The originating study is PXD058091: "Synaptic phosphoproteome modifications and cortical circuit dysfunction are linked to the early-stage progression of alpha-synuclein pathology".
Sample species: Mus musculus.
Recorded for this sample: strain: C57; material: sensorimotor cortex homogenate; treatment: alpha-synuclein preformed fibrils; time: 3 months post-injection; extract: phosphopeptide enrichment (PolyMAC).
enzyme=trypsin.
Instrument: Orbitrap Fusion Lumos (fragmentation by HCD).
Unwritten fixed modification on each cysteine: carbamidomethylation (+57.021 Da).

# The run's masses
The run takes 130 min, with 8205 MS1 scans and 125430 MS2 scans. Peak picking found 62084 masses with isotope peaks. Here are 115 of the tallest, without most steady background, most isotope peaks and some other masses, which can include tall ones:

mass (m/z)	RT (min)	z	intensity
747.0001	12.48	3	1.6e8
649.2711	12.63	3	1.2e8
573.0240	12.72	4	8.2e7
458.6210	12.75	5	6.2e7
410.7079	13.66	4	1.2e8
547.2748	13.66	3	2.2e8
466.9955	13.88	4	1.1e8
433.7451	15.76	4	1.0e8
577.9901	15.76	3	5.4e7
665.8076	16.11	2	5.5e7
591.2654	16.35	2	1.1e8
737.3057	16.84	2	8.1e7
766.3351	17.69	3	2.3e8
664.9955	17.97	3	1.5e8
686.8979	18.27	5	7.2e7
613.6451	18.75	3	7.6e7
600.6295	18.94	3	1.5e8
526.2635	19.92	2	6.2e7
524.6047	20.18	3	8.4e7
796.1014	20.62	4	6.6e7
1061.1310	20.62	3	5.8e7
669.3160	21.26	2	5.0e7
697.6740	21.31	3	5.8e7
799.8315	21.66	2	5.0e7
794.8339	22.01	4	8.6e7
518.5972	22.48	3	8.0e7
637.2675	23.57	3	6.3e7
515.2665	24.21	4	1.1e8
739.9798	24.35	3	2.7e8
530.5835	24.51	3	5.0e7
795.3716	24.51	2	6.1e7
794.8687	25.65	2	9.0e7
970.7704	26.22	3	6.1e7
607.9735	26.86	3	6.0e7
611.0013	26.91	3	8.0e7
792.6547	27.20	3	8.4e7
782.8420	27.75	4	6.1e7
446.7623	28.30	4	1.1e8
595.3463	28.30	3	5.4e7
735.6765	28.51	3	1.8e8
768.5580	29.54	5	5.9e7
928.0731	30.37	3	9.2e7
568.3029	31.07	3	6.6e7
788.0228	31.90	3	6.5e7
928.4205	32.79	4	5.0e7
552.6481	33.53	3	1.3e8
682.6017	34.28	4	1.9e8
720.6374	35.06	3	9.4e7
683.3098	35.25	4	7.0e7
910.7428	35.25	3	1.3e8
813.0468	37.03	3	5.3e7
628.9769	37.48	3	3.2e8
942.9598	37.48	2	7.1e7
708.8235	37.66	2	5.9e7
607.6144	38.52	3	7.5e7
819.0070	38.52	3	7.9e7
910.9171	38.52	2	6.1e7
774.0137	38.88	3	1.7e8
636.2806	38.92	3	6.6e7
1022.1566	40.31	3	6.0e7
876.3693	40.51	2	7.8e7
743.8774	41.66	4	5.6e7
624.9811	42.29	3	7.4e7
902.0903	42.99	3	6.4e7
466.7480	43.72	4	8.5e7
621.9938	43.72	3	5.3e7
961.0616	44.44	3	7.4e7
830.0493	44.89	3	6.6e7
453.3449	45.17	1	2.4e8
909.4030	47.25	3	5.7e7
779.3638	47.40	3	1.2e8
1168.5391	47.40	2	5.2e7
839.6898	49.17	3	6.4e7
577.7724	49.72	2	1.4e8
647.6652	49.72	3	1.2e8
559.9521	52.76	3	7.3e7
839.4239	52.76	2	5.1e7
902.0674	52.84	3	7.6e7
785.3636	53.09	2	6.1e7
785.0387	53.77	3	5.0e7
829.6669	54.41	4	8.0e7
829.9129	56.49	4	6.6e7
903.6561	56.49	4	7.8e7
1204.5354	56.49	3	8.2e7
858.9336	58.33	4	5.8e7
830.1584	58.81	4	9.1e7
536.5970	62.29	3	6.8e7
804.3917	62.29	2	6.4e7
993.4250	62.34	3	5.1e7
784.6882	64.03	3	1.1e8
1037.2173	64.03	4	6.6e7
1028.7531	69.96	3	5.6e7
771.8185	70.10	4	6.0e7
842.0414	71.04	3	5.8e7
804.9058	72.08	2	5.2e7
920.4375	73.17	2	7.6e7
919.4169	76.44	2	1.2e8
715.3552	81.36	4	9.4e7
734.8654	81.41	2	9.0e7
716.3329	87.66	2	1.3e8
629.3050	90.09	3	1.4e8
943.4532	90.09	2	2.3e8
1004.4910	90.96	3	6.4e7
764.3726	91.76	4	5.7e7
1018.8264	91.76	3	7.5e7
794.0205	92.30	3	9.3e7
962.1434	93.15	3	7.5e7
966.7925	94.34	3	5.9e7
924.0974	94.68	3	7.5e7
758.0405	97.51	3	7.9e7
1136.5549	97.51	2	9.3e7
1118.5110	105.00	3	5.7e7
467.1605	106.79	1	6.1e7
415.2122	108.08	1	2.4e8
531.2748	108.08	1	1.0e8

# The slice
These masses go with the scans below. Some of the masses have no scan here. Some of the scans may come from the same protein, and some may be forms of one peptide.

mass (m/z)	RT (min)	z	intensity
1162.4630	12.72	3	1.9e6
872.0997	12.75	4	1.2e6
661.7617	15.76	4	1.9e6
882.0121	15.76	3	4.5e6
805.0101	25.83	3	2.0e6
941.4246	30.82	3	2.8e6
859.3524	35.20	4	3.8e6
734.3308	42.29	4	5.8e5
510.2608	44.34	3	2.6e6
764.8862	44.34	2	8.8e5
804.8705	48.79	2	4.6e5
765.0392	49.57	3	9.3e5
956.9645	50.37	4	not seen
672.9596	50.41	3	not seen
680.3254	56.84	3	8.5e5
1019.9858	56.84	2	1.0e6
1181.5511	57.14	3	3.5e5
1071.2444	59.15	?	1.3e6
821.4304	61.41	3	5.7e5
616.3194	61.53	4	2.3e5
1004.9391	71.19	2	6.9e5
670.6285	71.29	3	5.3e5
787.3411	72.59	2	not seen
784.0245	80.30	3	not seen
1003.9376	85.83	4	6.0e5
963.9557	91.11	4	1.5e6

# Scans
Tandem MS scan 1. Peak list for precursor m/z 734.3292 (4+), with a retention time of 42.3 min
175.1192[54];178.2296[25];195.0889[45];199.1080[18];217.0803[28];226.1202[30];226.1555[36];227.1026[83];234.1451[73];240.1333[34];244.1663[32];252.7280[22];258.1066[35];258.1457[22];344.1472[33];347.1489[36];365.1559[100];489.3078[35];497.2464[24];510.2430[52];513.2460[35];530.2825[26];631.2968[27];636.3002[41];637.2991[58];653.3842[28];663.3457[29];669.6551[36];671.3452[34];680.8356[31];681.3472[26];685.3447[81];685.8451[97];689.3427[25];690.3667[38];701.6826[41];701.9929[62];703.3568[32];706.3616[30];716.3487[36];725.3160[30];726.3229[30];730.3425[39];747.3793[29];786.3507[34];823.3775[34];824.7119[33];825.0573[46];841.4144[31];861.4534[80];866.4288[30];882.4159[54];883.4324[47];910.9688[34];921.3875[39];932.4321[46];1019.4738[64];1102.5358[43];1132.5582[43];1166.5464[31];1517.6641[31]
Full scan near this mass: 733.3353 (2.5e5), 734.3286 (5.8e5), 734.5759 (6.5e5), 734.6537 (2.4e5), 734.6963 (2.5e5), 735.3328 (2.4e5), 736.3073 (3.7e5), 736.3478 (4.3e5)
Ions assigned:
234.1451	y2 +SK
489.3078	y5 +AAI
882.4159	y8 +YDD
1019.4738	y9 +H
510.2430	y9++
1132.5582	y10 +I
703.3568	y13++ +SSV
932.4321	y17++
824.7119	y23+++
195.0889	b2 +HG
365.1559	b4-H3PO4
258.1066	internal-DAA
344.1472	internal-DVE
Possible peptides:
- HGST(+79.97)PPGDNKDVEDSSVIHYDDAAISK: possible
- HGS(+79.97)TPPGDNKDVEDSSVIHYDDAAISK: unlikely
From: Chromodomain-helicase-DNA-binding protein 5 (Chd5, A2A8L1)

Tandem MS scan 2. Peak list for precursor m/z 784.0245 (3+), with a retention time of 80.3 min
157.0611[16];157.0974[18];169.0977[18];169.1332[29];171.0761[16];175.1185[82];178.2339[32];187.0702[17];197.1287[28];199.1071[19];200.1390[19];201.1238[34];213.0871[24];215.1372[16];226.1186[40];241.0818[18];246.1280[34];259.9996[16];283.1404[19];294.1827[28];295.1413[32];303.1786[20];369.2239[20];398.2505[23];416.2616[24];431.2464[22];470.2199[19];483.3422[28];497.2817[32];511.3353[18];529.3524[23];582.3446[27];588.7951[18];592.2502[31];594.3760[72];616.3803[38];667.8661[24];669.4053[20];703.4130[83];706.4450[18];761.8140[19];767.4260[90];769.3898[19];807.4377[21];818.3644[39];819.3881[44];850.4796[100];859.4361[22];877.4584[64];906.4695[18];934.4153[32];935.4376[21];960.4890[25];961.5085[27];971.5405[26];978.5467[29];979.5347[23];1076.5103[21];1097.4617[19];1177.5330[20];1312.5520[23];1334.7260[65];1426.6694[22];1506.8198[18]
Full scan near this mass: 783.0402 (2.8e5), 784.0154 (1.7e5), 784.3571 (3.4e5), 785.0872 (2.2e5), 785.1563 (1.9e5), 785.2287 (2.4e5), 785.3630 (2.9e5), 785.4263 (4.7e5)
Ions assigned:
175.1185	y1 +R
303.1786	y2 +Q
416.2616	y3 +I
529.3524	y4 +L
616.3803	y5 +S
703.4130	y6 +S
850.4796	y7 +F
978.5467	y8 +Q
1097.4617	y18++
398.2505	b3 +RLQ
511.3353	b4 +I
961.5085	y8-NH3
594.3760	b5-H3PO4
483.3422	a4
Possible peptides:
- RLQIT(+79.97)PDS(+79.97)N(+0.98)GEQFSSLIQR: likely
- RLQIT(+79.97)PDS(+79.97)NGEQFSSLIQR picked at isotope +1: unlikely
From: E3 ubiquitin-protein ligase NEDD4-like (Nedd4l, Q8CFI0)

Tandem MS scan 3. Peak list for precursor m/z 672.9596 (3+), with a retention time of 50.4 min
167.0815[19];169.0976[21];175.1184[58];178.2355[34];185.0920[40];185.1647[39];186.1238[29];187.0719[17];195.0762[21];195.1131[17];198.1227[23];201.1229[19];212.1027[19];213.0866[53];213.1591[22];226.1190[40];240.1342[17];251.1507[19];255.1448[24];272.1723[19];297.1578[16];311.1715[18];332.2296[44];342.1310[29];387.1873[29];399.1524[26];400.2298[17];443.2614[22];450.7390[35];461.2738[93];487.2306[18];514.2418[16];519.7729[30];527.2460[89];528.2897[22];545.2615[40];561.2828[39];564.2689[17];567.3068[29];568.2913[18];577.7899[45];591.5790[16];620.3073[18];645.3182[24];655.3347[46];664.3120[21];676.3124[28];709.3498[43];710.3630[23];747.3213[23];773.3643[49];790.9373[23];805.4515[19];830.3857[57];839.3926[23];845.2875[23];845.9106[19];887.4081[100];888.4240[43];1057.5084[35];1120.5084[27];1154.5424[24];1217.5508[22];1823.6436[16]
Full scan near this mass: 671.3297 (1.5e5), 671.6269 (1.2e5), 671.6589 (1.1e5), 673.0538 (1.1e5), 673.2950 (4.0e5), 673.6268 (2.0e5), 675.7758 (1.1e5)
Ions assigned:
175.1184	y1 +R
272.1723	y2 +P
561.2828	y5 +SMA
676.3124	y6 +D
773.3643	y7 +P
387.1873	y7++
830.3857	y8 +G
887.4081	y9 +G
1057.5084	y11 +GL
577.7899	y12++ +P
255.1448	y2-NH3
845.2875	b7-H2O
545.2615	b11-H3PO4++
212.1027	internal-GGP
Possible peptides:
- ARSSS(+79.97)LT(+79.97)PGLGGPDSMAPR: unlikely
- ARSS(+79.97)S(+79.97)LTPGLGGPDSMAPR: unlikely
- ARSS(+79.97)SLT(+79.97)PGLGGPDSMAPR: unlikely
- ARS(+79.97)SS(+79.97)LTPGLGGPDSMAPR: unlikely
From: Protein shisa-7 (Shisa7, Q8C3Q5), if the peptide is right

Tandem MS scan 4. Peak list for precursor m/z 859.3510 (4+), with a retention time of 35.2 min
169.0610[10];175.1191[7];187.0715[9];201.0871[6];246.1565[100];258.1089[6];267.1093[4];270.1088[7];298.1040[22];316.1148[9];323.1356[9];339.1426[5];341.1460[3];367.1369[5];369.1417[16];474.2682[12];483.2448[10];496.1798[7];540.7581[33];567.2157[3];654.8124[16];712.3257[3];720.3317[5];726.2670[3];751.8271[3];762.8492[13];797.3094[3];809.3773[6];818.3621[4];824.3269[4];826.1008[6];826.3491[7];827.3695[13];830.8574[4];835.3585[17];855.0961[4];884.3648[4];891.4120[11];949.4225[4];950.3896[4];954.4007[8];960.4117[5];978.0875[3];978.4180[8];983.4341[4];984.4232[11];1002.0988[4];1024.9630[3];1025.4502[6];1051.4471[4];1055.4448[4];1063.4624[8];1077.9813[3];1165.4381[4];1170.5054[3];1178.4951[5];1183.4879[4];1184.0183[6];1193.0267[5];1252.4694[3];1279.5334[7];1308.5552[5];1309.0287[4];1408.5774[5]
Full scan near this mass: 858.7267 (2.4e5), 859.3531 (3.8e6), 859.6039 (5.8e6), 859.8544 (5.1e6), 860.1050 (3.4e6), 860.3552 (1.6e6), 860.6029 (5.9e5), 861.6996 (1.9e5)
Ions assigned:
175.1191	y1 +R
246.1565	y2 +A
474.2682	y4 +LD
809.3773	y7 +YGD
483.2448	y8++ +R
540.7581	y9++ +D
654.8124	y11++ +ID
712.3257	y12++ +D
762.8492	y13++ +T
827.3695	y14++ +E
891.4120	y15++ +K
187.0715	b2 +EG
316.1148	b3 +E
818.3621	y14-H2O++
983.4341	y17-H3PO4++
169.0610	b2-H2O
298.1040	b3-H2O
369.1417	b4-H2O
1165.4381	b12-H2O
1252.4694	b13-H2O
855.0961	precursor-NH3++++
201.0871	internal-EA
258.1089	internal-GEA
267.1093	internal-HE
367.1369	internal-GGDH
Possible peptides:
- EGEAAGGDHETESTS(+79.97)DKETDIDDRYGDLDAR: possible
- EGEAAGGDHETES(+79.97)TSDKETDIDDRYGDLDAR: unlikely
- EGEAAGGDHET(+79.97)ESTSDKETDIDDRYGDLDAR: unlikely
- EGEAAGGDHETEST(+79.97)SDKETDIDDRYGDLDAR: unlikely
From: Phosphatidate cytidylyltransferase 1 (Cds1, P98191)

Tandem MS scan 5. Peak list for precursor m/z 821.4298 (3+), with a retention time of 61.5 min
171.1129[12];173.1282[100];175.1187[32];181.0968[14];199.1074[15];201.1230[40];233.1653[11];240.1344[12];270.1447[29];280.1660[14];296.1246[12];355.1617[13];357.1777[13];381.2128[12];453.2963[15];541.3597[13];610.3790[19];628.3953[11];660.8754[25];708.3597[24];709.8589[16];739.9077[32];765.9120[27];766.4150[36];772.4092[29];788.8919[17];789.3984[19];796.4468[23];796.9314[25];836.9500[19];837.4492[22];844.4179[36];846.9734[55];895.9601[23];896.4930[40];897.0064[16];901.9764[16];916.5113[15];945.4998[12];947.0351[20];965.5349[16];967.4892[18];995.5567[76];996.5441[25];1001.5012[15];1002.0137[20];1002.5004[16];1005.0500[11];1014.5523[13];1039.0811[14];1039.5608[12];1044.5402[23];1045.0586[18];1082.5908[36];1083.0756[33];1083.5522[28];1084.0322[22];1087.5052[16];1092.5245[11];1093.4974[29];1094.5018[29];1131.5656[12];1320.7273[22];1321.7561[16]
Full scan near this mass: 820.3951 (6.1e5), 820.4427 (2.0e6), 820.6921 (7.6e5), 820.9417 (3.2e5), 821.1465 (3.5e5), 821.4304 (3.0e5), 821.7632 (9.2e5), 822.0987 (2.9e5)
Ions assigned:
175.1187	y1 +R
541.3597	y4 +PIR
708.3597	y5 +S(+79.97)
709.8589	y12++
788.8919	y14++ +SA
895.9601	y16++ +TL
945.4998	y17++ +V
1131.5656	y21++
201.1230	b2 +SL
1044.5402	b11
610.3790	y5-H3PO4
1320.7273	y12-H3PO4
660.8754	y12-H3PO4++
739.9077	y14-H3PO4++
796.4468	y15-H3PO4++
846.9734	y16-H3PO4++
896.4930	y17-H3PO4++
947.0351	y18-H3PO4++
995.5567	y19-H3PO4++
1039.0811	y20-H3PO4++
1082.5908	y21-H3PO4++
270.1447	b3-H2O
357.1777	b4-H2O
173.1282	a2
171.1129	internal-PT-CO
181.0968	internal-PT-H2O
199.1074	internal-PT
789.3984	y14++ 13C
Possible peptides:
- SLSSPTVTLSAPLEGAKDS(+79.97)PIRR: confident
From: E3 ubiquitin-protein ligase NEDD4-like (Nedd4l, Q8CFI0)

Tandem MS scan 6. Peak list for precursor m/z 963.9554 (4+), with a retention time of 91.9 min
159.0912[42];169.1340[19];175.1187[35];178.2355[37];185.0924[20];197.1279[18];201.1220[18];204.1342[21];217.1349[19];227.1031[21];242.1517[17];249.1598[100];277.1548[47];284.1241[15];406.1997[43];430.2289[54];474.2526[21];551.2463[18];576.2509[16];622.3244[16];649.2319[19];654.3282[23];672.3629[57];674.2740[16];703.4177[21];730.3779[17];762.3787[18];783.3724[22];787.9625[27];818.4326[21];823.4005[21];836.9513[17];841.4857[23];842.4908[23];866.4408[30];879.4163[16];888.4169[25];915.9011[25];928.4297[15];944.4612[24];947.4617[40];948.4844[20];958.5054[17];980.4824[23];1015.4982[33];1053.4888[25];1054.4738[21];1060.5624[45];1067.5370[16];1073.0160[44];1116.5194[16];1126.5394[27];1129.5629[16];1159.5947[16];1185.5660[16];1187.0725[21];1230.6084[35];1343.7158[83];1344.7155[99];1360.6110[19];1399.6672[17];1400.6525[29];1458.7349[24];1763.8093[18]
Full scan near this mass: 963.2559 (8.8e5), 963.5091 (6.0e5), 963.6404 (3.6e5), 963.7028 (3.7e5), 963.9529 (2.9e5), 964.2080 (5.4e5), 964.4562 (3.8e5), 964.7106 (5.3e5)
Ions assigned:
175.1187	y1 +R
703.4177	y6
818.4326	y7 +D
947.4617	y8 +E
474.2526	y8++
1060.5624	y9 +L
1343.7158	y12 +PSV
672.3629	y12++
1458.7349	y13 +D
836.9513	y15++ +TL
277.1548	b2 +YL
406.1997	b3 +E
1230.6084	b10
1116.5194	b9-NH3
249.1598	a2
159.0912	W immonium
1344.7155	y12 13C
Possible peptides:
- YLELPPRPS(+79.97)PESSESDWETLDPSVLEDASLKER picked at isotope +1: likely
- YLELPPRPSPES(+79.97)SESDWETLDPSVLEDASLKER picked at isotope +1: unlikely
- YLELPPRPSPESS(+79.97)ESDWETLDPSVLEDASLKER picked at isotope +1: unlikely
- YLELPPRPSPESSES(+79.97)DWETLDPSVLEDASLKER picked at isotope +1: unlikely
From: Late secretory pathway protein AVL9 homolog (Avl9, Q80U56)

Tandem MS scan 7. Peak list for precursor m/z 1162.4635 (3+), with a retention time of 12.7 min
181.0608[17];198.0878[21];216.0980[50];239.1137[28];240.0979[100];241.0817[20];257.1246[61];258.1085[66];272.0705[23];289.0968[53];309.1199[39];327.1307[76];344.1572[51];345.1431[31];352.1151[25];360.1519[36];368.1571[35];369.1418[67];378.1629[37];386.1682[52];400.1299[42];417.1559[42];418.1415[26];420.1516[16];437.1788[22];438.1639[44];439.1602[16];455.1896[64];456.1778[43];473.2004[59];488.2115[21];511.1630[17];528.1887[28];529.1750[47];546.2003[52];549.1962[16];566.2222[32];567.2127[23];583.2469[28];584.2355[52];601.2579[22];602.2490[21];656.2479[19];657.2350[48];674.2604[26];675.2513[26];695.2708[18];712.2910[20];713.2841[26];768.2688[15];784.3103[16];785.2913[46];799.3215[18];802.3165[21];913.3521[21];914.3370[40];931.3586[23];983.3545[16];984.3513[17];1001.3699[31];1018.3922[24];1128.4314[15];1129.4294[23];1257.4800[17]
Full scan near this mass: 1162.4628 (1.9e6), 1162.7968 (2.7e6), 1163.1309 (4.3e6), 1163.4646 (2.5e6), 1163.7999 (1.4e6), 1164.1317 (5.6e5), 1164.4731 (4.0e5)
Ions assigned:
378.1629	y4
257.1246	b2 +QQ
386.1682	b3 +E
546.2003	b4 +C
674.2604	b5 +Q
802.3165	b6 +Q
931.3586	b7 +E
1018.3922	b8 +S
360.1519	y4-H2O
488.2115	y5-H2O
239.1137	b2-H2O
240.0979	b2-NH3
368.1571	b3-H2O
369.1418	b3-NH3
528.1887	b4-H2O
529.1750	b4-NH3
656.2479	b5-H2O
657.2350	b5-NH3
784.3103	b6-H2O
785.2913	b6-NH3
913.3521	b7-H2O
914.3370	b7-NH3
1001.3699	b8-NH3
1128.4314	b9-H2O
1129.4294	b9-NH3
1257.4800	b10-NH3
198.0878	internal-SQ-H2O
216.0980	internal-SQ
258.1085	internal-QE
289.0968	internal-CQ
327.1307	internal-QES-H2O
344.1572	internal-SQQ
345.1431	internal-QES
400.1299	internal-QEC-H2O
417.1559	internal-CQQ
418.1415	internal-QEC
473.2004	internal-QQES
Possible peptides:
- QQECQQESQQECQQESQQESQQESQQGSS: probable
From: Protein S100-A16 (S100a16, Q9D708)

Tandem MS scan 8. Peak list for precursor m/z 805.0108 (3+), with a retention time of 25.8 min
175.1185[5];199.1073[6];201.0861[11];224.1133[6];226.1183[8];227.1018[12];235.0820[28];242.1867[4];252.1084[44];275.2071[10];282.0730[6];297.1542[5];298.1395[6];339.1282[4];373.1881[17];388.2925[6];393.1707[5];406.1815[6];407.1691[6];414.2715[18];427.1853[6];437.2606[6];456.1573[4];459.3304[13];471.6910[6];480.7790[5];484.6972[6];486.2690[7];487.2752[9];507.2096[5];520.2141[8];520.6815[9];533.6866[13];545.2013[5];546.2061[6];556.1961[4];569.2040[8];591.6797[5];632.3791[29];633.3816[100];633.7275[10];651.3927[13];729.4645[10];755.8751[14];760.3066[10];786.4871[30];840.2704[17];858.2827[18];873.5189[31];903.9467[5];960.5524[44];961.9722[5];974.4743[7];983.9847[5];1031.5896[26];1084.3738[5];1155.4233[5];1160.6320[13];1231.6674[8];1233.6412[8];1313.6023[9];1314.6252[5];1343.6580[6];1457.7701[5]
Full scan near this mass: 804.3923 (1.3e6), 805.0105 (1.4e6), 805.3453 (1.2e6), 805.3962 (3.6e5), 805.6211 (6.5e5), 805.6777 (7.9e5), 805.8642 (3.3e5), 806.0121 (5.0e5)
Ions assigned:
275.2071	y2 +KK
388.2925	y3 +L
459.3304	y4 +A
729.4645	y8
786.4871	y9 +G
873.5189	y10 +S
437.2606	y10++
960.5524	y11 +S
480.7790	y11++
1031.5896	y12 +A
1160.6320	y13 +E
1231.6674	y14 +A
1457.7701	y16 +PE
252.1084	b2 +NH
406.1815	b4 +PG
591.6797	b10++
235.0820	b2-NH3
858.2827	b8-H3PO4
1084.3738	b10-H3PO4
1155.4233	b11-H3PO4
224.1133	a2
199.1073	internal-PE-CO
201.0861	internal-EA
227.1018	internal-PE
242.1867	internal-LK
298.1395	internal-PEA
427.1853	internal-PEAE
Possible peptides:
- NHPGS(+79.97)DTS(+79.97)PEAEASSGGGGVALKK: possible
- NHPGSDT(+79.97)S(+79.97)PEAEASSGGGGVALKK: unlikely
- NHPGS(+79.97)DT(+79.97)SPEAEASSGGGGVALKK: unlikely
From: Large neutral amino acids transporter small subunit 2 (Slc7a8, Q9QXW9)

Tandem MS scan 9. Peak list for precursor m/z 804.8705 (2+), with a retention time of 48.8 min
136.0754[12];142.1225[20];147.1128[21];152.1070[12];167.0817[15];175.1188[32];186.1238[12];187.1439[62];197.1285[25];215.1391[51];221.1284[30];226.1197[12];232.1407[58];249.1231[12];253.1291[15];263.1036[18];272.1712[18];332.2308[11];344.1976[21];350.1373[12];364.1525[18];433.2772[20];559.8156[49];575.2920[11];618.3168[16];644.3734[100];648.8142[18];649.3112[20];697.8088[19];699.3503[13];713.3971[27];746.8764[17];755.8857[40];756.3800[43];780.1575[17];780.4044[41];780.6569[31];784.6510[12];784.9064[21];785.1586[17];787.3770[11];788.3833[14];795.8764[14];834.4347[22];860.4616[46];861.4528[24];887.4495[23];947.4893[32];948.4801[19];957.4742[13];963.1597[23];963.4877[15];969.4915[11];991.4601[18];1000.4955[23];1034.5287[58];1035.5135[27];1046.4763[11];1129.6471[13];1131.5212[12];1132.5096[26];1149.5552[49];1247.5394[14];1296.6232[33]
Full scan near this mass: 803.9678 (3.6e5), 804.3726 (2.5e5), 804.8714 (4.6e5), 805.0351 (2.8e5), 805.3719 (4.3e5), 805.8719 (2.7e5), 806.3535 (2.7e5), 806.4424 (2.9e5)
Ions assigned:
147.1128	y1 +K
332.2308	y3 +GK
433.2772	y4 +T
644.3734	y6 +PN
1132.5096	y10
1247.5394	y11 +D
697.8088	y12++ +F
215.1391	b2 +LT
713.3971	y7-H3PO4
860.4616	y8-H3PO4
947.4893	y9-H3PO4
1034.5287	y10-H3PO4
1149.5552	y11-H3PO4
1296.6232	y12-H3PO4
648.8142	y12-H3PO4++
699.3503	y13-H3PO4++
197.1285	b2-H2O
344.1976	b3-H2O
187.1439	a2
755.8857	precursor-H3PO4++
795.8764	precursor-H2O++
186.1238	internal-GK
221.1284	internal-TF-CO
249.1231	internal-TF
263.1036	internal-FD
350.1373	internal-FDS
364.1525	internal-TFD
649.3112	y12-H3PO4++ 13C
Possible peptides:
- LTFDSSFS(+79.97)PNTGKK: confident
From: Non-selective voltage-gated ion channel VDAC1 (Vdac1, Q60932)

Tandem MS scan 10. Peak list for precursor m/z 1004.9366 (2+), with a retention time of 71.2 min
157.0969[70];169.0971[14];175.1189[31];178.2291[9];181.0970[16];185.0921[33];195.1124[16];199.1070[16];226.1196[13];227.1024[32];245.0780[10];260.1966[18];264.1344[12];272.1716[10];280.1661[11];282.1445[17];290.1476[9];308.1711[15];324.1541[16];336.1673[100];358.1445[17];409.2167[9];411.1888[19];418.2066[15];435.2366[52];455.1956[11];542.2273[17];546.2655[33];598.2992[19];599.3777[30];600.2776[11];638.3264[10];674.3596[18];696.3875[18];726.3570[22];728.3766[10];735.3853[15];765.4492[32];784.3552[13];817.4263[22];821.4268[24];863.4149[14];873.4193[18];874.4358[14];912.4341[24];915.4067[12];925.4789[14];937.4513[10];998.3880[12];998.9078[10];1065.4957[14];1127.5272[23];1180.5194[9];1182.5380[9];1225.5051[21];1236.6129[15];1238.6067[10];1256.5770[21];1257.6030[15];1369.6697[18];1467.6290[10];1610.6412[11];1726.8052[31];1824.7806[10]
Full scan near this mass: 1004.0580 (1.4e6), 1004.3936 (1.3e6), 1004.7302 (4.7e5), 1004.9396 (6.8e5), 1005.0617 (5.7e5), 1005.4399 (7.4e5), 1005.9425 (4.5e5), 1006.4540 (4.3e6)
Ions assigned:
260.1966	y2 +LK
599.3777	y5 +PLE
1225.5051	y10
1467.6290	y12 +LE
1824.7806	y15 +PEM
185.0921	b2 +SP
282.1445	b3 +P
411.1888	b4 +E
542.2273	b5 +M
784.3552	b7 +LE
765.4492	y7-H3PO4
925.4789	y8-H3PO4
1127.5272	y10-H3PO4
1256.5770	y11-H3PO4
1369.6697	y12-H3PO4
1726.8052	y15-H3PO4
912.4341	y16-H3PO4++
264.1344	b3-H2O
157.0969	a2
324.1541	internal-PPE
358.1445	internal-PEM
455.1956	internal-PPEM
Possible peptides:
- SPPEMLESDCPS(+79.97)PLELK: confident
From: Dual specificity calcium/calmodulin-dependent 3',5'-cyclic nucleotide phosphodiesterase 1B (Pde1b, Q01065)

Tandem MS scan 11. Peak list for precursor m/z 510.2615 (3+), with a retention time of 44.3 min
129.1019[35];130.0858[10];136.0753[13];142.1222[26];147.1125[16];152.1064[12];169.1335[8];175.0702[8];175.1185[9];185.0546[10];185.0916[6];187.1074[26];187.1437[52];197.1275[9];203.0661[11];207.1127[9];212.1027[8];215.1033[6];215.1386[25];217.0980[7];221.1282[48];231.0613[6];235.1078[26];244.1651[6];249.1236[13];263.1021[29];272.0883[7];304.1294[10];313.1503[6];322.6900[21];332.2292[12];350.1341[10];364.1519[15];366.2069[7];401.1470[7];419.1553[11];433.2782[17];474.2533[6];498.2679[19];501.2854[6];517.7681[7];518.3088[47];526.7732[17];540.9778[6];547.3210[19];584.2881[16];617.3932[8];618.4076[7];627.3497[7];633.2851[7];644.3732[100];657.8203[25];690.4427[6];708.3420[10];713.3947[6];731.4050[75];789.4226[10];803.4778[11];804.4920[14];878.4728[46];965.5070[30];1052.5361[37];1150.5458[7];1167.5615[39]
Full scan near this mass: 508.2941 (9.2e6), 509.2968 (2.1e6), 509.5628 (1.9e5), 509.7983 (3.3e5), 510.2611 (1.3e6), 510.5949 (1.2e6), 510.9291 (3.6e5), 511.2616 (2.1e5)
Compared with scan 9, the neutral mass is about 79.96 Da lighter. Recurring here: that scan's b2, y1, y3, y4 and y6. Moved by the same mass, divided by the ion's charge: that scan's y10 to 1052.5361, y11 to 1167.5615, y12++ to 657.8203.
Ions assigned:
147.1125	y1 +K
332.2292	y3 +GK
433.2782	y4 +T
547.3210	y5 +N
644.3732	y6 +P
322.6900	y6++
731.4050	y7 +S
366.2069	y7++
878.4728	y8 +F
965.5070	y9 +S
1052.5361	y10 +S
526.7732	y10++
1167.5615	y11 +D
584.2881	y11++
657.8203	y12++ +F
708.3420	y13++ +T
215.1386	b2 +LT
129.1019	y1-H2O
130.0858	y1-NH3
627.3497	y6-NH3
713.3947	y7-H2O
474.2533	y9-H2O++
517.7681	y10-H2O++
1150.5458	y11-NH3
197.1275	b2-H2O
633.2851	b6-H2O
187.1437	a2
175.0702	internal-SS
185.0546	internal-DS-H2O
185.0916	internal-SP
203.0661	internal-DS
207.1127	internal-SF-CO
212.1027	internal-PN
217.0980	internal-SF-H2O
221.1282	internal-TF-CO
235.1078	internal-SF
249.1236	internal-TF
263.1021	internal-FD
313.1503	internal-PNT
350.1341	internal-FDS
364.1519	internal-TFD
498.2679	internal-PNTGK
Possible peptides:
- LTFDSSFSPNTGKK: confident
From: Non-selective voltage-gated ion channel VDAC1 (Vdac1, Q60932)

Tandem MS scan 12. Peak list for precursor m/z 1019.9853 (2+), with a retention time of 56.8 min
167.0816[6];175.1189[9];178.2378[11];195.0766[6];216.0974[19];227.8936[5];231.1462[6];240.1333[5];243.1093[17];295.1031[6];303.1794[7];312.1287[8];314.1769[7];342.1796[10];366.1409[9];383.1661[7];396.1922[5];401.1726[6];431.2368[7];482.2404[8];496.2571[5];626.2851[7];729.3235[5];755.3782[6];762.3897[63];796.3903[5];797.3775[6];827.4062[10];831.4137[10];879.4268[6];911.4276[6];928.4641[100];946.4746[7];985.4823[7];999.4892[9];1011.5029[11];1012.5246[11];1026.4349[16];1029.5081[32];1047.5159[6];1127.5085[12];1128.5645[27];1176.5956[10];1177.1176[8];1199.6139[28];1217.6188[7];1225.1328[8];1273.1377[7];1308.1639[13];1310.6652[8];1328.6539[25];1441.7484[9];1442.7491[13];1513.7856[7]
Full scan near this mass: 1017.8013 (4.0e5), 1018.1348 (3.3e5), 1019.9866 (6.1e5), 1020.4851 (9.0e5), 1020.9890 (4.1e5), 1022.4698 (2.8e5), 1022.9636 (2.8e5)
Ions assigned:
175.1189	y1 +R
303.1794	y2 +Q
431.2368	y3 +Q
762.3897	y6 +PSF
1026.4349	y8 +PS(+79.97)
1127.5085	y9 +T
342.1796	b3 +VNQ
831.4137	y7-H3PO4
928.4641	y8-H3PO4
1029.5081	y9-H3PO4
1128.5645	y10-H3PO4
1199.6139	y11-H3PO4
1328.6539	y12-H3PO4
1441.7484	y13-H3PO4
797.3775	y14-NH3++
482.2404	b5-H2O
796.3903	b8-NH3
314.1769	a3
216.0974	internal-QS
243.1093	internal-NQ
1442.7491	y13-H3PO4 13C
Possible peptides:
- VNQSALEAVTPS(+79.97)PSFQQR: confident
From: DCC-interacting protein 13-alpha (Appl1, Q8K3H0)

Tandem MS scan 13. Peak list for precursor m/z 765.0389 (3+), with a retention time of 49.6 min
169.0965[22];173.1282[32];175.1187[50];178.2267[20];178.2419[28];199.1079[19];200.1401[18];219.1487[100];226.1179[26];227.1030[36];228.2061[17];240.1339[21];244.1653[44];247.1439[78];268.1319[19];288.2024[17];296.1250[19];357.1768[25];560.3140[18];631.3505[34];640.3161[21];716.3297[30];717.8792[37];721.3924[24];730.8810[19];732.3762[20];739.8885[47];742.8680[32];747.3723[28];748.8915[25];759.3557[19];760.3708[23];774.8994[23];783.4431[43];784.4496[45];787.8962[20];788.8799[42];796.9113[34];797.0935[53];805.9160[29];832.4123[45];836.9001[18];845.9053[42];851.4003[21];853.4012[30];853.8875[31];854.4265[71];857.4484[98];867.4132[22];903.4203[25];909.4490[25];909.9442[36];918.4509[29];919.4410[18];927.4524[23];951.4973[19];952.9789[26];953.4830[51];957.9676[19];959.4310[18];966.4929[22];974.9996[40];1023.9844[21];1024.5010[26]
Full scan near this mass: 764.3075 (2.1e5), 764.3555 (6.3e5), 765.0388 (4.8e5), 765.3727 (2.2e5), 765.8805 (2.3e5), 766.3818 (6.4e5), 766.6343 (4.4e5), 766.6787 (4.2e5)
Ions assigned:
175.1187	y1 +R
288.2024	y2 +L
560.3140	y5 +GNT
631.3505	y6 +A
857.4484	y8 +PE
788.8799	y14++
845.9053	y15++ +N
903.4203	y16++ +D
1023.9844	y18++ +LQ
247.1439	b2 +VF
867.4132	b15++
739.8885	y14-H3PO4++
796.9113	y15-H3PO4++
836.9001	y15-H2O++
854.4265	y16-H3PO4++
918.4509	y17-H3PO4++
974.9996	y18-H3PO4++
219.1487	a2
732.3762	precursor-H3PO4+++
759.3557	precursor-NH3+++
199.1079	internal-PT
227.1030	internal-PE
357.1768	internal-LQD
Possible peptides:
- VFLQDNPTRPTS(+79.97)PEAGNTLR: likely
- VFLQDNPTRPT(+79.97)SPEAGNTLR: unlikely
- VFLQDNPT(+79.97)RPTSPEAGNTLR: unlikely
From: Anaphase-promoting complex subunit 2 (Anapc2, Q8BZQ7)

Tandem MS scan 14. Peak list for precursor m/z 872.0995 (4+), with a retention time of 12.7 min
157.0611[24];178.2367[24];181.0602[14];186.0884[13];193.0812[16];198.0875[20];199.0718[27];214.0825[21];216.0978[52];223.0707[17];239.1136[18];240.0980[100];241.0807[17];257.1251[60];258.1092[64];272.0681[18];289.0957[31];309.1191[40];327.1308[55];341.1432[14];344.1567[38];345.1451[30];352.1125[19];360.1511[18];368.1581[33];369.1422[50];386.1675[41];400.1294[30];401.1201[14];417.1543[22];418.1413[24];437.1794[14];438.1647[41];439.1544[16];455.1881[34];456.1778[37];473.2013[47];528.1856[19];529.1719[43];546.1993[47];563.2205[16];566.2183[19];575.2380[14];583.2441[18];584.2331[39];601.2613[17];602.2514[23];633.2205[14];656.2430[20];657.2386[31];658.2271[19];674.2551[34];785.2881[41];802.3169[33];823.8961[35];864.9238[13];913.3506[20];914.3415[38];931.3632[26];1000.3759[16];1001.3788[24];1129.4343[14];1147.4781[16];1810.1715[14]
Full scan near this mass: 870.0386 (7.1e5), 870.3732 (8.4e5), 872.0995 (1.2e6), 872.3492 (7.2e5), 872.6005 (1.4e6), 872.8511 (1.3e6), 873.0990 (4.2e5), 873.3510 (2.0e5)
The same neutral mass as scan 7, at another charge and at about the same time. The peaks in common include scan 7's b2, b3, b4, b5, b6 and b7.
Ions assigned:
193.0812	y2 +SS
257.1251	b2 +QQ
386.1675	b3 +E
546.1993	b4 +C
674.2551	b5 +Q
802.3169	b6 +Q
931.3632	b7 +E
360.1511	y4-H2O
575.2380	y6-H2O
239.1136	b2-H2O
240.0980	b2-NH3
368.1581	b3-H2O
369.1422	b3-NH3
528.1856	b4-H2O
529.1719	b4-NH3
656.2430	b5-H2O
785.2881	b6-NH3
913.3506	b7-H2O
914.3415	b7-NH3
1000.3759	b8-H2O
1129.4343	b9-NH3
186.0884	internal-QG
198.0875	internal-SQ-H2O
216.0978	internal-SQ
258.1092	internal-QE
289.0957	internal-CQ
344.1567	internal-SQQ
400.1294	internal-QEC-H2O
417.1543	internal-CQQ
418.1413	internal-QEC
473.2013	internal-QQES
Possible peptides:
- QQECQQESQQECQQESQQESQQESQQGSS: probable
From: Protein S100-A16 (S100a16, Q9D708)

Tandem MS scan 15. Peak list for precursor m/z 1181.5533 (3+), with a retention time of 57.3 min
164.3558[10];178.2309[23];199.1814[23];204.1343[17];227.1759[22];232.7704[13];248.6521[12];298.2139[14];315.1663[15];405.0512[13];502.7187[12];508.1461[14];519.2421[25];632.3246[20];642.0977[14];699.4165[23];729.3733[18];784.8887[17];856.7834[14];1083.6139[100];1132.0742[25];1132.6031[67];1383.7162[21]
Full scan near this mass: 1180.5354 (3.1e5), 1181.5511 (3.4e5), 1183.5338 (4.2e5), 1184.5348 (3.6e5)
Ions assigned:
204.1343	y2 +GK
519.2421	y5 +GEE
632.3246	y6 +L
227.1759	b2 +LI
298.2139	b3 +A
699.4165	b7
315.1663	y3-H2O
199.1814	a2
Possible peptides:
- LIAASSRPNQAGSEGQLVLSSSQS(+79.97)EESDLGEEGK picked at isotope +2: unlikely
- LIAASSRPNQAGSEGQLVLSSS(+79.97)QSEESDLGEEGK picked at isotope +2: unlikely
- LIAASSRPNQAGSEGQLVLS(+79.97)SSQSEESDLGEEGK picked at isotope +2: unlikely
- LIAASSRPNQAGSEGQLVLSS(+79.97)SQSEESDLGEEGK picked at isotope +2: unlikely
From: DCC-interacting protein 13-alpha (Appl1, Q8K3H0), if the peptide is right

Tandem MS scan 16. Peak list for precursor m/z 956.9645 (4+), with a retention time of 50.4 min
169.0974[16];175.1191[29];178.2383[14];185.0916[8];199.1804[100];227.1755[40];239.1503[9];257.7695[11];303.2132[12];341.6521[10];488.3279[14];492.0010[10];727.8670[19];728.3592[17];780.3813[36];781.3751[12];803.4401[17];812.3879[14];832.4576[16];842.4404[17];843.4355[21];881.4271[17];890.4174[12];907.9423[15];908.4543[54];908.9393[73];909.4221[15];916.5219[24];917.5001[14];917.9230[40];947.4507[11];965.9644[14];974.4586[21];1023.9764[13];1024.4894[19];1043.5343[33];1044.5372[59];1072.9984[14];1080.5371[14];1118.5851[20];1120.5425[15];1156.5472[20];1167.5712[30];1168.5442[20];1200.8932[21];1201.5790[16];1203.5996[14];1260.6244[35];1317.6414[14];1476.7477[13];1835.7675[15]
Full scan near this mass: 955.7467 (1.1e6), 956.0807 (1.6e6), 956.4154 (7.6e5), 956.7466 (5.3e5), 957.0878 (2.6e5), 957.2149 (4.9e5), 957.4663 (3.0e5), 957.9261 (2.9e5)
Ions assigned:
175.1191	y1 +R
303.2132	y2 +K
488.3279	y4 +GK
803.4401	y7 +GEE
916.5219	y8 +L
1118.5851	y10 +SD
1072.9984	y19++
227.1755	b2 +LI
917.9230	y17-H3PO4++
974.4586	y18-H3PO4++
1080.5371	y20-H3PO4++
1120.5425	y20-H2O++
199.1804	a2
Possible peptides:
- LIAASSRPNQAGSEGQLVLSS(+79.97)SQSEESDLGEEGKKR: unlikely
- LIAASSRPNQAGSEGQLVLSSS(+79.97)QSEESDLGEEGKKR: unlikely
- LIAASSRPNQAGSEGQLVLSSSQS(+79.97)EESDLGEEGKKR: unlikely
- LIAASSRPNQAGSEGQLVLS(+79.97)SSQSEESDLGEEGKKR: unlikely
From: DCC-interacting protein 13-alpha (Appl1, Q8K3H0)

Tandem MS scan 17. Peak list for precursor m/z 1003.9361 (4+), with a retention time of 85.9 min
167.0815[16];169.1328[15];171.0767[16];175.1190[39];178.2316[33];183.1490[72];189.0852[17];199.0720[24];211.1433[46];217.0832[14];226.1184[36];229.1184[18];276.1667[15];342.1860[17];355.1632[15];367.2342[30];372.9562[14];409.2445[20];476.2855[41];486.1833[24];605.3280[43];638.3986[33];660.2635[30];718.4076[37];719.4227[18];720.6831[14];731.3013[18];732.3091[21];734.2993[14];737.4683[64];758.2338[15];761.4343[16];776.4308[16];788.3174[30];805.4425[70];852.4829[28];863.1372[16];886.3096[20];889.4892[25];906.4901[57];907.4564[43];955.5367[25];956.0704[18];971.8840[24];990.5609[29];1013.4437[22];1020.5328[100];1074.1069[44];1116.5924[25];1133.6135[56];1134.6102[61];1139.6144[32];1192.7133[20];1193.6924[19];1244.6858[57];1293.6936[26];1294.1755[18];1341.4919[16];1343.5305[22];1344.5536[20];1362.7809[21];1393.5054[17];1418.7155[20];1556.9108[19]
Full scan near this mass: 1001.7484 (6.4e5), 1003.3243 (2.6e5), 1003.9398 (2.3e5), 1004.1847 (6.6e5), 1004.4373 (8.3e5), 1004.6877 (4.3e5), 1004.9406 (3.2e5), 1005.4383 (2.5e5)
Ions assigned:
175.1190	y1 +R
276.1667	y2 +T
476.2855	y4 +TV
605.3280	y5 +E
718.4076	y6 +L
805.4425	y7 +S
906.4901	y8 +T
1020.5328	y9 +N
1133.6135	y10 +L
758.2338	b6
886.3096	b8 +AG
1116.5924	y10-NH3
660.2635	b6-H3PO4
731.3013	b7-H3PO4
788.3174	b8-H3PO4
1013.4437	b10-H3PO4
1343.5305	b13-H3PO4
226.1184	internal-AGP
355.1632	internal-PQE
486.1833	internal-PSADD
1134.6102	y10 13C
Possible peptides:
- KS(+79.97)MSEDAGPQESNPSADDFTSESTSDVLNTSLETVTR: possible
- KSMS(+79.97)EDAGPQESNPSADDFTSESTSDVLNTSLETVTR: possible
From: Late secretory pathway protein AVL9 homolog (Avl9, Q80U56)

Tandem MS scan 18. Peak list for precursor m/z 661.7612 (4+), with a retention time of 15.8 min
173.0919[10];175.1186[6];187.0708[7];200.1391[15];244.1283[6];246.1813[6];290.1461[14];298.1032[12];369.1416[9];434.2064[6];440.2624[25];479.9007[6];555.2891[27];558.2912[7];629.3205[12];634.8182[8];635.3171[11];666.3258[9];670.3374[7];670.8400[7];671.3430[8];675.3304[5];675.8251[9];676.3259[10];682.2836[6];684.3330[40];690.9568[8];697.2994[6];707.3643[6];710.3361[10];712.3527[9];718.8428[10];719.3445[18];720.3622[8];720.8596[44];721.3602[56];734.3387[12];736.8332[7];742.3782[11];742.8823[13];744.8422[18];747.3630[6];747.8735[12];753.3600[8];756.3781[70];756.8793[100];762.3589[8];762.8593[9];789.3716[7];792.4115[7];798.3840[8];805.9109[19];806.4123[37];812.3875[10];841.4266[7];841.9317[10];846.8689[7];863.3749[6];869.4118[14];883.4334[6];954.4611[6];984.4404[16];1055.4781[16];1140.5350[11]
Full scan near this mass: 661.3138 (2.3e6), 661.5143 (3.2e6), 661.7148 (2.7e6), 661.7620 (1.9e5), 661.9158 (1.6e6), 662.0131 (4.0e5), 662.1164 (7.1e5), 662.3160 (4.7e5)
Ions assigned:
175.1186	y1 +R
290.1461	y2 +D
734.3387	y6
863.3749	y7 +E
187.0708	b2 +EG
298.1032	b3-H2O
369.1416	b4-H2O
Possible peptides:
- EGEAAGGDHETES(+79.97)TSDKETDIDDR: unlikely
- EGEAAGGDHET(+79.97)ESTSDKETDIDDR: unlikely
- EGEAAGGDHETESTS(+79.97)DKETDIDDR: unlikely
- EGEAAGGDHETEST(+79.97)SDKETDIDDR: unlikely
From: Phosphatidate cytidylyltransferase 1 (Cds1, P98191), if the peptide is right

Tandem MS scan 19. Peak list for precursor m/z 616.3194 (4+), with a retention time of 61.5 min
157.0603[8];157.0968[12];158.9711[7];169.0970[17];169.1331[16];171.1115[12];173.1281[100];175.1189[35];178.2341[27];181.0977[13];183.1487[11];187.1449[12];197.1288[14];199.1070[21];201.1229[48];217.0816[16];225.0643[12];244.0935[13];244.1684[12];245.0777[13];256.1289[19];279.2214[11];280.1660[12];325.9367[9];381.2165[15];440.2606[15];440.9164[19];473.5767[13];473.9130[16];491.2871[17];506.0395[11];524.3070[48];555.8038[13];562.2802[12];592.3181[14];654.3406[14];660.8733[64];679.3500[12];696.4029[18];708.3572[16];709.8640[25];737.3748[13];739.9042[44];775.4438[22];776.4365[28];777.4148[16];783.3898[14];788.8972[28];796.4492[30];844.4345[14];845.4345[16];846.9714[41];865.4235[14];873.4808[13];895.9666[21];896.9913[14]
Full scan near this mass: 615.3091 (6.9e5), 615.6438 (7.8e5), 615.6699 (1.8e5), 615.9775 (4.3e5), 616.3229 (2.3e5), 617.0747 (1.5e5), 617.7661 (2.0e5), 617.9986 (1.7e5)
The same neutral mass as scan 5, at another charge and at about the same time. The peaks in common include that scan's b2, y1, y5, y12++, y14++ and y16++.
Ions assigned:
175.1189	y1 +R
708.3572	y5
709.8640	y12++
473.5767	y12+++
788.8972	y14++ +SA
845.4345	y15++ +L
895.9666	y16++ +T
201.1229	b2 +SL
491.2871	y9-H3PO4++
555.8038	y10-H3PO4++
660.8733	y12-H3PO4++
696.4029	y13-H3PO4++
739.9042	y14-H3PO4++
796.4492	y15-H3PO4++
846.9714	y16-H3PO4++
654.3406	b7-H2O
173.1281	a2
169.0970	internal-AP
171.1115	internal-PT-CO
181.0977	internal-PT-H2O
199.1070	internal-PT
256.1289	internal-SAP
473.9130	y12+++ 13C
Possible peptides:
- SLSSPTVTLSAPLEGAKDS(+79.97)PIRR: probable
From: E3 ubiquitin-protein ligase NEDD4-like (Nedd4l, Q8CFI0)

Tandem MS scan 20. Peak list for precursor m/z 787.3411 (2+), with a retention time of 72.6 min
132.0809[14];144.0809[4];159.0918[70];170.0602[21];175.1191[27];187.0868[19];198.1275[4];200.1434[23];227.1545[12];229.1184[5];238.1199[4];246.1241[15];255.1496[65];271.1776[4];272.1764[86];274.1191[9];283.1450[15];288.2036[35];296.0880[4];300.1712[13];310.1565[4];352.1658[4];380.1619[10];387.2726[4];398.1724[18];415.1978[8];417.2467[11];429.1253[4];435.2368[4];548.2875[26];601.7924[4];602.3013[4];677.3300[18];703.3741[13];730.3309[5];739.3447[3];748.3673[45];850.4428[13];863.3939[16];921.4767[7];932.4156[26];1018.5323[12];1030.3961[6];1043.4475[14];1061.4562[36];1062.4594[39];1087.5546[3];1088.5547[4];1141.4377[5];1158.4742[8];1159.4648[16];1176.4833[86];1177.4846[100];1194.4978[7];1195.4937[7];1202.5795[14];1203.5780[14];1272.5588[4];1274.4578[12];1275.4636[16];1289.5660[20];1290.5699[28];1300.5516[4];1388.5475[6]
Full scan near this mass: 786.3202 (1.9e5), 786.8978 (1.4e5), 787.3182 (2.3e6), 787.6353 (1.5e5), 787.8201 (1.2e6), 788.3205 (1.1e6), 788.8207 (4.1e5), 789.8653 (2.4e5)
Ions assigned:
175.1191	y1 +R
288.2036	y2 +I
387.2726	y3 +V
703.3741	y6 +SND
850.4428	y7 +F
921.4767	y8 +A
1018.5323	y9 +P
1300.5516	y11 +DS(+79.97)
274.1191	b2 +SW
271.1776	y2-NH3
1087.5546	y10-H3PO4
1202.5795	y11-H3PO4
601.7924	y11-H3PO4++
246.1241	a2
159.0918	W immonium
1088.5547	y10-H3PO4 13C
1203.5780	y11-H3PO4 13C
Possible peptides:
- SWDS(+79.97)PAFSNDVIR: probable
From: IQ motif and SEC7 domain-containing protein 1 (Iqsec1, Q8R0S2)

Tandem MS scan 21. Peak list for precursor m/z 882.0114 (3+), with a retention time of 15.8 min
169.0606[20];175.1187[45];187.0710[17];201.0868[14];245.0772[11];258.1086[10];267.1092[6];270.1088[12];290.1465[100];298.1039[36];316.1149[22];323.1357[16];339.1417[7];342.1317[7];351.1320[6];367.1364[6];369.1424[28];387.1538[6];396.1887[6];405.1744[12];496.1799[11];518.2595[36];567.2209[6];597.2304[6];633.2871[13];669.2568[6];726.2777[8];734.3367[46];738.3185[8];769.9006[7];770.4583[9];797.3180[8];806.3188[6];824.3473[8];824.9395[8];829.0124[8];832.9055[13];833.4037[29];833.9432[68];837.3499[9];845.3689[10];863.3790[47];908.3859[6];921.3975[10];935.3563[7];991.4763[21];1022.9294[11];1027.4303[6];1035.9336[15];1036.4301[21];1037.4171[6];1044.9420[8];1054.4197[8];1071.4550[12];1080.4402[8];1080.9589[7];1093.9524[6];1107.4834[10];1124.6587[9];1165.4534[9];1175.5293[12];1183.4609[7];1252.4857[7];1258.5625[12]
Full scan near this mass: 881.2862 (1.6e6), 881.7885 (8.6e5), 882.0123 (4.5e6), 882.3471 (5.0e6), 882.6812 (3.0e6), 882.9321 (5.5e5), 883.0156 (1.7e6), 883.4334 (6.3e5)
Ions assigned:
175.1187	y1 +R
290.1465	y2 +D
405.1744	y3 +D
518.2595	y4 +I
633.2871	y5 +D
734.3367	y6 +T
863.3790	y7 +E
991.4763	y8 +K
187.0710	b2 +EG
316.1149	b3 +E
387.1538	b4 +A
1054.4197	b11
1183.4609	b12 +E
845.3689	y7-H2O
1175.5293	y10-H3PO4
1044.9420	y19-H3PO4++
169.0606	b2-H2O
298.1039	b3-H2O
369.1424	b4-H2O
669.2568	b8-H2O
806.3188	b9-H2O
935.3563	b10-H2O
1165.4534	b12-H2O
1252.4857	b13-H2O
1071.4550	b21-H3PO4++
201.0868	internal-EA
258.1086	internal-GEA
267.1092	internal-HE
367.1364	internal-GGDH
Possible peptides:
- EGEAAGGDHETESTS(+79.97)DKETDIDDR: likely
- EGEAAGGDHETES(+79.97)TSDKETDIDDR: unlikely
- EGEAAGGDHETEST(+79.97)SDKETDIDDR: unlikely
From: Phosphatidate cytidylyltransferase 1 (Cds1, P98191)

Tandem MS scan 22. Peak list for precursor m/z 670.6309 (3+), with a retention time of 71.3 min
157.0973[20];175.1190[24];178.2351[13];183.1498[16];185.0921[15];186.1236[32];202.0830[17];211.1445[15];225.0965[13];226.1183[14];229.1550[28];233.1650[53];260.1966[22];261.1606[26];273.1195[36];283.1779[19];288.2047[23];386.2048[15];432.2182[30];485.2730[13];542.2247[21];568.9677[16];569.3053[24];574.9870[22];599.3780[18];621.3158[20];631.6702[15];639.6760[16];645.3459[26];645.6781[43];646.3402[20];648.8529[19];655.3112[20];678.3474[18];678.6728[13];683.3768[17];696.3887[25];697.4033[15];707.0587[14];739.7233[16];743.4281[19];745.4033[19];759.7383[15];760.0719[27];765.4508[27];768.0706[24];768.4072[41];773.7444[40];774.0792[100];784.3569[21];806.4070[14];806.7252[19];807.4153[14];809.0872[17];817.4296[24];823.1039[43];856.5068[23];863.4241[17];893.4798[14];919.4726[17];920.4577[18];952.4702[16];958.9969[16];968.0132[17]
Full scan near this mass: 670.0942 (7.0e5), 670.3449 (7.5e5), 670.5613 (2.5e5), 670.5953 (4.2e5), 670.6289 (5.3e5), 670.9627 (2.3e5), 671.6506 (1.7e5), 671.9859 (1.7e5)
Ions assigned:
260.1966	y2 +LK
599.3780	y5 +PLE
863.4241	y7 +PS(+79.97)
432.2182	y7++
185.0921	b2 +SP
542.2247	b5 +PEM
655.3112	b6 +L
784.3569	b7 +E
765.4508	y7-H3PO4
157.0973	a2
Possible peptides:
- SPPEMLESDCPS(+79.97)PLELK picked at isotope +1: likely
From: Dual specificity calcium/calmodulin-dependent 3',5'-cyclic nucleotide phosphodiesterase 1B (Pde1b, Q01065), if the peptide is right

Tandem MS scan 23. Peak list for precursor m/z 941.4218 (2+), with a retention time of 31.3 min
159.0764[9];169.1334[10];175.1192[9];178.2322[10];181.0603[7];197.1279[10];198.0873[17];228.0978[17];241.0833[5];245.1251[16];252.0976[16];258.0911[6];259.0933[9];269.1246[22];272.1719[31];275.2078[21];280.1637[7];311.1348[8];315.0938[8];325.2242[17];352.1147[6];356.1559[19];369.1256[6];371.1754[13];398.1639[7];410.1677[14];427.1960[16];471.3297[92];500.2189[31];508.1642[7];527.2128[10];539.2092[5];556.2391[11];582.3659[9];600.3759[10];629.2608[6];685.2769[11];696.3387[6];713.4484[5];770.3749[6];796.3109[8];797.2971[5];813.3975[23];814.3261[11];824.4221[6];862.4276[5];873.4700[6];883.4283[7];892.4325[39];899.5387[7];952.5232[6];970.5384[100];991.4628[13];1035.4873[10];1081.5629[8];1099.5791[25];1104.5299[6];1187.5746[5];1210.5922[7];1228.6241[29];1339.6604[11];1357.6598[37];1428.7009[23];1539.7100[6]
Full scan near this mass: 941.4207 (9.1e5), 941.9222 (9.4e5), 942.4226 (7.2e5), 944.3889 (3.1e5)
Ions assigned:
275.2078	y2 +KK
471.3297	y4 +PV
600.3759	y5 +E
713.4484	y6 +L
970.5384	y8 +PC
1099.5791	y9 +E
1228.6241	y10 +E
1357.6598	y11 +E
1428.7009	y12 +A
159.0764	b2 +SA
582.3659	y5-H2O
952.5232	y8-H2O
1081.5629	y9-H2O
1339.6604	y11-H2O
770.3749	y13-NH3++
813.3975	y14-H3PO4++
228.0978	b3-H3PO4
356.1559	b4-H3PO4
427.1960	b5-H3PO4
556.2391	b6-H3PO4
685.2769	b7-H3PO4
814.3261	b8-H3PO4
892.4325	precursor-H3PO4++
169.1334	internal-PV-CO
197.1279	internal-PV
241.0833	internal-EE-H2O
258.0911	internal-PC
259.0933	internal-EE
325.2242	internal-PVK
371.1754	internal-PCL
500.2189	internal-EPCL
696.3387	internal-PCLEPV
Possible peptides:
- SAS(+79.97)QAEEEPCLEPVKK: confident
From: Voltage-dependent L-type calcium channel subunit beta-2 (Cacnb2, Q8CC27)

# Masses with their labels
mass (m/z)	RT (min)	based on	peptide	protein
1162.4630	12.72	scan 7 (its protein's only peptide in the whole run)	QQECQQESQQECQQESQQESQQESQQGSS	S100a16 (rests on one peptide)
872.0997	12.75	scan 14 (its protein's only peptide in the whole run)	QQECQQESQQECQQESQQESQQESQQGSS	S100a16 (rests on one peptide)
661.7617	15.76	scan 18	EGEAAGGDHETES(+79.97)TSDKETDIDDR (only a guess)	Cds1, if the peptide is right
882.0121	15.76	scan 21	EGEAAGGDHETESTS(+79.97)DKETDIDDR (site uncertain)	Cds1
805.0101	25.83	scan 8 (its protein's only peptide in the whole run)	NHPGS(+79.97)DTS(+79.97)PEAEASSGGGGVALKK (site uncertain)	Slc7a8 (rests on one peptide)
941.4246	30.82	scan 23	SAS(+79.97)QAEEEPCLEPVKK	Cacnb2
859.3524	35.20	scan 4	EGEAAGGDHETESTS(+79.97)DKETDIDDRYGDLDAR (site uncertain)	Cds1
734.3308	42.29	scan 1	HGST(+79.97)PPGDNKDVEDSSVIHYDDAAISK (site uncertain)	Chd5
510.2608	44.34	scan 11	LTFDSSFSPNTGKK	Vdac1
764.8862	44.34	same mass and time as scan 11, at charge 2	LTFDSSFSPNTGKK	Vdac1
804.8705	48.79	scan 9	LTFDSSFS(+79.97)PNTGKK	Vdac1
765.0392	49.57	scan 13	VFLQDNPTRPTS(+79.97)PEAGNTLR (site uncertain)	Anapc2
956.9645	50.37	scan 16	LIAASSRPNQAGSEGQLVLSS(+79.97)SQSEESDLGEEGKKR (site uncertain)	Appl1
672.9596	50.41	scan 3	ARSSS(+79.97)LT(+79.97)PGLGGPDSMAPR (only a guess)	Shisa7, if the peptide is right
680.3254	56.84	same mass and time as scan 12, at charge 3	VNQSALEAVTPS(+79.97)PSFQQR	Appl1
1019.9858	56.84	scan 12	VNQSALEAVTPS(+79.97)PSFQQR	Appl1
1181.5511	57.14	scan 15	LIAASSRPNQAGSEGQLVLSSSQS(+79.97)EESDLGEEGK picked at isotope +2 (only a guess)	Appl1, if the peptide is right
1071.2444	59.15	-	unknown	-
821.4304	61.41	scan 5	SLSSPTVTLSAPLEGAKDS(+79.97)PIRR	Nedd4l
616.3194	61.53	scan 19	SLSSPTVTLSAPLEGAKDS(+79.97)PIRR	Nedd4l
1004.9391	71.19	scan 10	SPPEMLESDCPS(+79.97)PLELK	Pde1b
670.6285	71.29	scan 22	SPPEMLESDCPS(+79.97)PLELK picked at isotope +1 (uncertain)	Pde1b, if the peptide is right
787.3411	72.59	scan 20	SWDS(+79.97)PAFSNDVIR	Iqsec1
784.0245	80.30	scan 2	RLQIT(+79.97)PDS(+79.97)N(+0.98)GEQFSSLIQR (uncertain)	Nedd4l
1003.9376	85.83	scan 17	KS(+79.97)MSEDAGPQESNPSADDFTSESTSDVLNTSLETVTR (site uncertain)	Avl9
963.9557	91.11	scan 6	YLELPPRPS(+79.97)PESSESDWETLDPSVLEDASLKER picked at isotope +1 (site uncertain)	Avl9

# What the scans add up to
- Scans 2, 5 and 19: 2 peptides of E3 ubiquitin-protein ligase NEDD4-like (Nedd4l, Q8CFI0). These scans cover residues 343-361 and 475-497 of its 1004 residues.
- Scans 4 and 21: 2 peptides of Phosphatidate cytidylyltransferase 1 (Cds1, P98191). These scans cover residues 23-53 of its 461 residues. Scan 18 may belong here too.
- Scans 6 and 17: 2 peptides of Late secretory pathway protein AVL9 homolog (Avl9, Q80U56). These scans cover residues 243-279 and 316-348 of its 649 residues.
- Scans 12 and 16: 2 peptides of DCC-interacting protein 13-alpha (Appl1, Q8K3H0). These scans cover residues 390-407 and 668-703 of its 707 residues. Scan 15 may belong here too.